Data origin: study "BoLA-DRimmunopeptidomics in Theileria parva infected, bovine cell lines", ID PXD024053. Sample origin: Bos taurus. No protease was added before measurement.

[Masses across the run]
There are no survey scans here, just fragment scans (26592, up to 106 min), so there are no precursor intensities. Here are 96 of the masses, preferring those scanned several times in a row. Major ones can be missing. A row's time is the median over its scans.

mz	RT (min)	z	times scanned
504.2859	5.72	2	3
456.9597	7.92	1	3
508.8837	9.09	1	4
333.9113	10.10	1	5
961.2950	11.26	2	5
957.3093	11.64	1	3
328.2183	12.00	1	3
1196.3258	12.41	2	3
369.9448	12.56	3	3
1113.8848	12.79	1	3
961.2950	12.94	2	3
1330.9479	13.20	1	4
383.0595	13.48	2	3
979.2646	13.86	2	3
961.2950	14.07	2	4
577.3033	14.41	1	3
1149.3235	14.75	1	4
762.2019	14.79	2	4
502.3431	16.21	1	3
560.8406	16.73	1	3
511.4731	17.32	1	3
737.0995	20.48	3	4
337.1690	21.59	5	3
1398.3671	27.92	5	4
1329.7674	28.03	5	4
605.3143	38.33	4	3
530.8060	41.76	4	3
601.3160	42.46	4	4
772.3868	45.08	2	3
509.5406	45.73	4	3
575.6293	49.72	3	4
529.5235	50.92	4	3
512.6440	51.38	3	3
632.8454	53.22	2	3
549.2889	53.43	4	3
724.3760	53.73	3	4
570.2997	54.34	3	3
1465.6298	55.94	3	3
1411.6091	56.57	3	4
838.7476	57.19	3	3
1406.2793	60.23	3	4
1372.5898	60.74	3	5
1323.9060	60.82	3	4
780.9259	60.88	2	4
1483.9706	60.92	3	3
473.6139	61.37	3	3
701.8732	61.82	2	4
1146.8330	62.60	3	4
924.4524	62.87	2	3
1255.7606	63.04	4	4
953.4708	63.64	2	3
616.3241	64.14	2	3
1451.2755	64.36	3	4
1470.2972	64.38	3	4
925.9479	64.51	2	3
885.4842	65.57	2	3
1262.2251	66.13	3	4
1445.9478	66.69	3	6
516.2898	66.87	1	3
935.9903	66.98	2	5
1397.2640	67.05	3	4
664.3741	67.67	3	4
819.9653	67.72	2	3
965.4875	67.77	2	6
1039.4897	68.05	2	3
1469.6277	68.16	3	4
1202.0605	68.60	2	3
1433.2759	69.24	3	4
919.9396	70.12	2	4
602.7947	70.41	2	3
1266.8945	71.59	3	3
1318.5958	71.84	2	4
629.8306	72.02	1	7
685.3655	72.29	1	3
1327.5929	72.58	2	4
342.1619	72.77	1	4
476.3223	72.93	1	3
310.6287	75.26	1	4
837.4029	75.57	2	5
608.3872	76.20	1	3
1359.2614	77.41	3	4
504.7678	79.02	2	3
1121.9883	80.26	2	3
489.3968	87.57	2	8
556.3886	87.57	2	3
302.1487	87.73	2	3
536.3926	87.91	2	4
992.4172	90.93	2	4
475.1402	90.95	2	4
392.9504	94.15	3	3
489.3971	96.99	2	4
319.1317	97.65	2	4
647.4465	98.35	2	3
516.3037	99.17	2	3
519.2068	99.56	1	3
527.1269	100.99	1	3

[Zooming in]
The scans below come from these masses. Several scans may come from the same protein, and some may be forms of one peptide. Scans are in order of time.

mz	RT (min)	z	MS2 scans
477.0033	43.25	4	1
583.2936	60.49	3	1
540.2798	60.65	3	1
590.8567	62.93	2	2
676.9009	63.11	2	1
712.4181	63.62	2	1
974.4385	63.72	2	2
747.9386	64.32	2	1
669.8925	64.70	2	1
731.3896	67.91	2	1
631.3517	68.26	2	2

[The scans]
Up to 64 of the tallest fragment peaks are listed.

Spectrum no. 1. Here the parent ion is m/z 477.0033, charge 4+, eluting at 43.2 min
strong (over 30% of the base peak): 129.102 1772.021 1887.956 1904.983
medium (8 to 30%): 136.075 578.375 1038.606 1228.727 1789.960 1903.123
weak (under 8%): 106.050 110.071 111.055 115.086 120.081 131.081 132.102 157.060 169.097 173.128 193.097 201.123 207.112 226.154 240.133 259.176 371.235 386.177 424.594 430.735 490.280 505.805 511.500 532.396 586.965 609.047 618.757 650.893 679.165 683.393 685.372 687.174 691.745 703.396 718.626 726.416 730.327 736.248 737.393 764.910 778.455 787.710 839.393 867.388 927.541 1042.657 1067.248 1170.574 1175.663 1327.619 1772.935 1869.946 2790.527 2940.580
Assignment: DNRMVNHFIAEFKRK [high]
Labelled peaks: 1904.983 -> precursor; 129.102 -> y1-H2O; 578.375 -> y4; 1038.606 -> y8; 1789.960 -> y14; 120.081 -> imm(F); 867.388 -> b7; 1772.935 -> y14-NH3; 1175.663 -> y9; 839.393 -> a7; 730.327 -> b6; 1327.619 -> b11; 110.071 -> imm(H); 586.965 -> b14+++; 778.455 -> y6; 386.177 -> b3

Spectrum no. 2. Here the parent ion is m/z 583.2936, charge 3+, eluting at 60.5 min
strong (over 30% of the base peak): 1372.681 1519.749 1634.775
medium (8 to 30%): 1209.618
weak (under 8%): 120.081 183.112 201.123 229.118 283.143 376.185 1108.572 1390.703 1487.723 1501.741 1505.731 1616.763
Assignment: IDFYTSITRARFEE [fairly high]
Labelled peaks: 1634.775 -> y13; 1519.749 -> y12; 1372.681 -> y11; 1209.618 -> y10; 229.118 -> b2; 1616.763 -> y13-H2O; 201.123 -> a2; 120.081 -> imm(F); 1108.572 -> y9; 1501.741 -> y12-H2O; 376.185 -> b3

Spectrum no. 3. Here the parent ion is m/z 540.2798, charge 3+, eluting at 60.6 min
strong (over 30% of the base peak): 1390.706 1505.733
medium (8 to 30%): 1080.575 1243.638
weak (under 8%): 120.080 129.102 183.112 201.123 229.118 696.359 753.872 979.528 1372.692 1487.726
Compared with scan 2, the neutral mass is about 129.04 Da lighter. The peaks in common include that scan's b2. Shifted by that mass: that scan's y9 to 979.528 (y8 here), y10 to 1080.575 (y9 here), y11 to 1243.638 (y10 here), y12 to 1390.706 (y11 here), y13 to 1505.733 (y12 here).
Assignment: IDFYTSITRARFE [fairly high]
Labelled peaks: 1505.733 -> y12; 1390.706 -> y11; 1243.638 -> y10; 1080.575 -> y9; 229.118 -> b2; 1487.726 -> y12-H2O; 201.123 -> a2; 120.080 -> imm(F); 1372.692 -> y11-H2O; 979.528 -> y8

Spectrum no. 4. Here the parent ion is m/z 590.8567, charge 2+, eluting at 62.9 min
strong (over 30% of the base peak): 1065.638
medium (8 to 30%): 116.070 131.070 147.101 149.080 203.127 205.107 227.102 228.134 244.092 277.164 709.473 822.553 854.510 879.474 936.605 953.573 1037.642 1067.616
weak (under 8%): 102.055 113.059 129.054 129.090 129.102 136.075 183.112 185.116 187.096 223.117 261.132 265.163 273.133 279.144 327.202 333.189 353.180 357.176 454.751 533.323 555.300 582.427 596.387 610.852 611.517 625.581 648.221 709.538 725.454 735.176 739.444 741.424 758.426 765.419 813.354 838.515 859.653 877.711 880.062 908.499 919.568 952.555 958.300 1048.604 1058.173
Assignment: LNVLRIINEP [high]
Labelled peaks: 1065.638 -> b9; 822.553 -> b7; 116.070 -> y1; 953.573 -> y8; 854.510 -> y7; 936.605 -> b8; 228.134 -> b2; 1067.616 -> y9; 1037.642 -> a9; 227.102 -> y2-H2O; 709.473 -> b6; 244.092 -> int. NE; 533.323 -> b9++; 741.424 -> y6; 327.202 -> b3; 596.387 -> b5; 102.055 -> imm(E); 919.568 -> b8-NH3; 1048.604 -> b9-NH3; 357.176 -> int. INE

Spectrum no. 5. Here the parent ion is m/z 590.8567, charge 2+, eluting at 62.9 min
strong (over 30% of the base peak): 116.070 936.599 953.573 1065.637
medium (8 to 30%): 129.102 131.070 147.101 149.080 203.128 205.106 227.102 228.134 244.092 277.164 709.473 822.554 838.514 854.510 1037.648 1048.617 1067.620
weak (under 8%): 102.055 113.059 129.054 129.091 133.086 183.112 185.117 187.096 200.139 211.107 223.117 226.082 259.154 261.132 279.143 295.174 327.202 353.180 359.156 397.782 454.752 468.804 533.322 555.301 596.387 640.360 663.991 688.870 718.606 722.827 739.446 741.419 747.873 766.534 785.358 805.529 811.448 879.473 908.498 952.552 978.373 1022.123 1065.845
The same precursor as scan 4 and at about the same time. Recurring here: that scan's b8, b9, b9++, y1, y6, y7, y8 and y9.
Assignment: LNVLRIINEP [high]
Labelled peaks: 1065.637 -> b9; 936.599 -> b8; 116.070 -> y1; 953.573 -> y8; 822.554 -> b7; 228.134 -> b2; 854.510 -> y7; 1037.648 -> a9; 1067.620 -> y9; 227.102 -> y2-H2O; 709.473 -> b6; 1048.617 -> b9-NH3; 244.092 -> int. NE; 741.419 -> y6; 327.202 -> b3; 596.387 -> b5; 211.107 -> b2-NH3; 533.322 -> b9++; 226.082 -> int. NE-H2O; 102.055 -> imm(E); 805.529 -> b7-NH3; 200.139 -> a2; 359.156 -> y3; 468.804 -> b8++

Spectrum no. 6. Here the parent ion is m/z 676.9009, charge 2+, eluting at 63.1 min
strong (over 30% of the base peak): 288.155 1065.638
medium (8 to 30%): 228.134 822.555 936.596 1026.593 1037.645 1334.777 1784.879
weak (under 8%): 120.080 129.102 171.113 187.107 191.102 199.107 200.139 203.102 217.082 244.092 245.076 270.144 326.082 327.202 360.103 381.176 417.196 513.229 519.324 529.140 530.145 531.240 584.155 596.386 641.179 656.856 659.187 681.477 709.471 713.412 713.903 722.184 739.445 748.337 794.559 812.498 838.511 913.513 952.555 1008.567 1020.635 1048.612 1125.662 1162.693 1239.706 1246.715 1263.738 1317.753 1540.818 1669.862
Compared with scan 4, the neutral mass is about 172.09 Da heavier. Shared peaks include that scan's b2, b3, b5, b6, b7, b8 and b9. Shifted by that mass: scan 4's y1 to 288.155 (y3 here), y6 to 913.513 (y8 here), y7 to 1026.593 (y9 here), y8 to 1125.662 (y10 here), y9 to 1239.706 (y11 here).
Assignment: LNVLRIINEPTA [high]
Labelled peaks: 1065.638 -> b9; 288.155 -> y3; 936.596 -> b8; 822.555 -> b7; 1037.645 -> a9; 228.134 -> b2; 1026.593 -> y9; 1125.662 -> y10; 709.471 -> b6; 199.107 -> int. PT; 270.144 -> y3-H2O; 1048.612 -> b9-NH3; 913.513 -> y8; 191.102 -> y2; 327.202 -> b3; 596.386 -> b5; 1263.738 -> b11; 1162.693 -> b10; 794.559 -> a7; 1239.706 -> y11; 171.113 -> int. PT-CO; 244.092 -> int. NE; 681.477 -> a6; 531.240 -> y5; 1246.715 -> b11-NH3; 417.196 -> y4; 200.139 -> a2; 513.229 -> y5-H2O

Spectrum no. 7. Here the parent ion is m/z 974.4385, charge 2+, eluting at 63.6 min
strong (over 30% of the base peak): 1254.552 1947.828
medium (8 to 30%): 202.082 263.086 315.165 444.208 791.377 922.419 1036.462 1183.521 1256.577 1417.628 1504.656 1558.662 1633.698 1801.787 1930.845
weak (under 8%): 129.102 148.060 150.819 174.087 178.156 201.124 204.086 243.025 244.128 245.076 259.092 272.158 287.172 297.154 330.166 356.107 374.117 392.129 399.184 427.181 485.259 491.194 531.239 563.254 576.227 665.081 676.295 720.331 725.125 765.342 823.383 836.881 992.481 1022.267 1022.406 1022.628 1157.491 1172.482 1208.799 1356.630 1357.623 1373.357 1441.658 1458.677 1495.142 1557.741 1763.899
Assignment: NSLESYAFNMKATVEDE [high]
Labelled peaks: 1254.552 -> y11; 1036.462 -> y9; 1504.656 -> y13; 315.165 -> b3; 1633.698 -> y14; 1183.521 -> y10; 202.082 -> b2; 1417.628 -> y12; 922.419 -> y8; 263.086 -> y2; 791.377 -> y7; 444.208 -> b4; 297.154 -> b3-H2O; 765.342 -> b7; 148.060 -> y1; 1357.623 -> b12 isotope; 531.239 -> b5; 374.117 -> y3-H2O; 1356.630 -> b12; 720.331 -> b13-H2O++; 676.295 -> b6-H2O; 1157.491 -> b10; 287.172 -> a3; 245.076 -> y2-H2O; 392.129 -> y3; 330.166 -> int. SLE; 491.194 -> y4; 427.181 -> b4-NH3; 201.124 -> int. SL; 272.158 -> int. ATV; 174.087 -> a2

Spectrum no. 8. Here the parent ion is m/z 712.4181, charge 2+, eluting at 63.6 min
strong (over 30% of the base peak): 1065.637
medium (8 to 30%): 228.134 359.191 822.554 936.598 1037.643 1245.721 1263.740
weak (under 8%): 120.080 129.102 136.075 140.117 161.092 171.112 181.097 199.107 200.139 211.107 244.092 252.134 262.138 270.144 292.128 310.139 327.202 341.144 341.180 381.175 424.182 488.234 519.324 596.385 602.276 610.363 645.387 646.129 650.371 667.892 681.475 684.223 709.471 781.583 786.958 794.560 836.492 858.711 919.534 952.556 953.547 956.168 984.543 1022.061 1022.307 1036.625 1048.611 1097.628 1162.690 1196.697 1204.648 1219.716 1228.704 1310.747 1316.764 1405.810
Relative to scan 6, this peptide measures about 71.03 Da heavier. Recurring here: that scan's b3, b5, b6, b7, b8, b9, b10 and b11. Shifted by that mass: scan 6's y2 to 262.138 (y3 here), y3 to 359.191 (y4 here), y4 to 488.234 (y5 here), y5 to 602.276 (y6 here), y8 to 984.543 (y9 here).
Assignment: LNVLRIINEPTAA [high]
Labelled peaks: 1065.637 -> b9; 359.191 -> y4; 822.554 -> b7; 936.598 -> b8; 1263.740 -> b11; 1245.721 -> b11-H2O; 228.134 -> b2; 1037.643 -> a9; 709.471 -> b6; 1162.690 -> b10; 1097.628 -> y10; 199.107 -> int. PT; 1048.611 -> b9-NH3; 1316.764 -> b12-H2O; 181.097 -> int. PT-H2O; 596.385 -> b5; 327.202 -> b3; 1196.697 -> y11; 161.092 -> y2; 252.134 -> int. PTA-H2O; 984.543 -> y9; 341.180 -> y4-H2O; 244.092 -> int. NE; 667.892 -> b12++; 794.560 -> a7; 602.276 -> y6; 270.144 -> int. PTA; 171.112 -> int. PT-CO; 1310.747 -> y12; 262.138 -> y3; 681.475 -> a6; 488.234 -> y5; 200.139 -> a2; 211.107 -> b2-NH3; 341.144 -> int. NEP

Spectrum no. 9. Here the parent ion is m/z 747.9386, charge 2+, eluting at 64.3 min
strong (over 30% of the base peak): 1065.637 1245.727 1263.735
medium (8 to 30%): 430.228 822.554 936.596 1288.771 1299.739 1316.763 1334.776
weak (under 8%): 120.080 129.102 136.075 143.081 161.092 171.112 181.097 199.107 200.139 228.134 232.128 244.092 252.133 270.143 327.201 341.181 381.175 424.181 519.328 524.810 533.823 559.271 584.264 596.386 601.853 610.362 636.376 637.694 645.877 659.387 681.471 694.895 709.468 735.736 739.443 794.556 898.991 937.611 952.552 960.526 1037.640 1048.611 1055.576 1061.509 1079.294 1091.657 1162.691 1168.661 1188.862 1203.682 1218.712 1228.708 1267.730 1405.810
Compared with scan 8, the neutral mass is about 71.04 Da heavier. Recurring here: that scan's b5, b6, b7, b8, b9, b10, b11 and y2. Moved by the same mass: scan 8's y4 to 430.228 (y5 here), y5 to 559.271 (y6 here), y9 to 1055.576 (y10 here), y10 to 1168.661 (y11 here), y11 to 1267.730 (y12 here).
Assignment: LNVLRIINEPTAAA [high]
Labelled peaks: 1065.637 -> b9; 1245.727 -> b11-H2O; 1263.735 -> b11; 1316.763 -> b12-H2O; 1334.776 -> b12; 822.554 -> b7; 430.228 -> y5; 936.596 -> b8; 228.134 -> b2; 1162.691 -> b10; 1405.810 -> b13; 709.468 -> b6; 252.133 -> int. PTA-H2O; 181.097 -> int. PT-H2O; 270.143 -> int. PTA; 1037.640 -> a9; 341.181 -> int. PTAA; 327.201 -> b3; 1168.661 -> y11; 143.081 -> y2-H2O; 161.092 -> y2; 596.386 -> b5; 199.107 -> int. PT; 1267.730 -> y12; 244.092 -> int. NE; 694.895 -> b13-NH3++; 232.128 -> y3; 1055.576 -> y10; 559.271 -> y6; 524.810 -> b9-NH3++; 1048.611 -> b9-NH3; 171.112 -> int. PT-CO; 200.139 -> a2; 794.556 -> a7; 681.471 -> a6

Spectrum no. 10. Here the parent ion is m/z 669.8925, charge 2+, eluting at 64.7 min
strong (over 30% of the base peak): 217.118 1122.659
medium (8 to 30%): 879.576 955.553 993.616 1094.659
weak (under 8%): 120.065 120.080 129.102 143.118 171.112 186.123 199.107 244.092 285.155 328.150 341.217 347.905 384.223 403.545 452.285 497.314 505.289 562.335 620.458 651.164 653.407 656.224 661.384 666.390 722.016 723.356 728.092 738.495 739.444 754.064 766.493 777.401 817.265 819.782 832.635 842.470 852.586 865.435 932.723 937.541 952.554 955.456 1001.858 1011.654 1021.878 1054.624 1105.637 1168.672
Assignment: GLNVLRIINEPT [high]
Labelled peaks: 1122.659 -> b10; 217.118 -> y2; 879.576 -> b8; 993.616 -> b9; 955.553 -> y8; 1094.659 -> a10; 842.470 -> y7; 285.155 -> b3; 1168.672 -> y10; 143.118 -> a2; 766.493 -> b7; 1105.637 -> b10-NH3; 653.407 -> b6; 1054.624 -> y9; 384.223 -> b4; 937.541 -> y8-H2O; 738.495 -> a7; 244.092 -> int. NE; 171.112 -> b2; 120.065 -> y1; 199.107 -> y2-H2O; 328.150 -> y3-H2O; 341.217 -> int. IIN

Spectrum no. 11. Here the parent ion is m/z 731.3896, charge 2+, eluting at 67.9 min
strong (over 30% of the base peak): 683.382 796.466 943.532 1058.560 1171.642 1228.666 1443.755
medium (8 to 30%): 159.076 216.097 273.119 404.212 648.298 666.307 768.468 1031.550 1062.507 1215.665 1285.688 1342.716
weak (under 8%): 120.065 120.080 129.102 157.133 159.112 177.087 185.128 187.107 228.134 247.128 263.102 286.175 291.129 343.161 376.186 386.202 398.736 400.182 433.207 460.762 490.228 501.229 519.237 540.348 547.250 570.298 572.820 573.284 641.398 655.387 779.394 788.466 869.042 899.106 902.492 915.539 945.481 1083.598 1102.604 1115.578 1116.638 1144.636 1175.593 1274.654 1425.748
Assignment: AERNVLIFDLGGGT [high]
Labelled peaks: 1058.560 -> b9; 796.466 -> b7; 1171.642 -> b10; 1228.666 -> b11; 683.382 -> b6; 943.532 -> b8; 1285.688 -> b12; 273.119 -> y4-H2O; 666.307 -> y7; 216.097 -> y3-H2O; 648.298 -> y7-H2O; 768.468 -> a7; 159.076 -> y2-H2O; 1342.716 -> b13; 404.212 -> y5; 291.129 -> y4; 570.298 -> b5; 376.186 -> int. IFD; 120.080 -> imm(F); 501.229 -> y6-H2O; 177.087 -> y2; 655.387 -> a6; 263.102 -> int. FD; 915.539 -> a8; 519.237 -> y6; 386.202 -> y5-H2O; 779.394 -> y8; 120.065 -> y1; 398.736 -> b7++; 433.207 -> int. FDLG; 343.161 -> int. DLGG; 228.134 -> int. LGG

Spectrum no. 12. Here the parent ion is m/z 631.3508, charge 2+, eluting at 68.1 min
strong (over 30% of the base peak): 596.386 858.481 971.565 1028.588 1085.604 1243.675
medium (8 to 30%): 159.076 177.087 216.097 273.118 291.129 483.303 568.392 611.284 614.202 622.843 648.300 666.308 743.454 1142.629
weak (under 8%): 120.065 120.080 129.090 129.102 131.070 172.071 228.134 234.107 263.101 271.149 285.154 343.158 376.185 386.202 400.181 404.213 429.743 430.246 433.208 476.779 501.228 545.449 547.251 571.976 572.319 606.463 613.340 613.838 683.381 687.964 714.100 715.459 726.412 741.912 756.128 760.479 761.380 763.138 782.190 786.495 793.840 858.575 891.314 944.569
Compared with scan 11, the neutral mass is about 200.08 Da lighter. Recurring here: that scan's y1, y2, y4, y5 and y7. Shifted by that mass: scan 11's b6 to 483.303 (b4 here), b7 to 596.386 (b5 here), b8 to 743.454 (b6 here), b9 to 858.481 (b7 here), b10 to 971.565 (b8 here).
Assignment: RNVLIFDLGGGT [high]
Labelled peaks: 858.481 -> b7; 596.386 -> b5; 1028.588 -> b9; 971.565 -> b8; 1085.604 -> b10; 273.118 -> y4-H2O; 216.097 -> y3-H2O; 159.076 -> y2-H2O; 743.454 -> b6; 483.303 -> b4; 1142.629 -> b11; 177.087 -> y2; 568.392 -> a5; 648.300 -> y7-H2O; 666.308 -> y7; 291.129 -> y4; 120.065 -> y1; 263.101 -> int. FD; 404.213 -> y5; 501.228 -> y6-H2O; 376.185 -> int. IFD; 386.202 -> y5-H2O; 120.080 -> imm(F); 715.459 -> a6; 234.107 -> y3; 429.743 -> b7++; 285.154 -> int. LGGG; 172.071 -> int. GGG; 228.134 -> int. LGG; 343.158 -> int. DLGG; 433.208 -> int. FDLG; 761.380 -> y8-H2O; 271.149 -> b2

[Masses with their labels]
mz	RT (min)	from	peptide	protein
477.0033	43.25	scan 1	DNRMVNHFIAEFKRK	HSPA8
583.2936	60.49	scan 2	IDFYTSITRARFEE	HSPA8 (or a close relative)
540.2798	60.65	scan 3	IDFYTSITRARFE	HSPA8 (or a close relative)
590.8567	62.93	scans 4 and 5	LNVLRIINEP	HSPA8 (or a close relative)
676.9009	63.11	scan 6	LNVLRIINEPTA	HSPA8 (or a close relative)
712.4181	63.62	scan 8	LNVLRIINEPTAA	HSPA8 (or a close relative)
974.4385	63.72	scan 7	NSLESYAFNMKATVEDE	HSPA8
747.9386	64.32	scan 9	LNVLRIINEPTAAA	HSPA8 (or a close relative)
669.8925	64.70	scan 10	GLNVLRIINEPT	HSPA8 (or a close relative)
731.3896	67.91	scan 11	AERNVLIFDLGGGT	HSPA8
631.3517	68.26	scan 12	RNVLIFDLGGGT	HSPA8 (or a close relative)

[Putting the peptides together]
- Scans 1, 2, 3, 4, 5, 6, 7, 8, 9, 10, 11 and 12: 11 peptides of Heat shock cognate 71 kDa protein (HSPA8, P19120). These scans cover residues 166-180, 191-204, 234-248, 291-304 and 540-556 of its 650 residues. 8 of the peptides could also come from a close relative.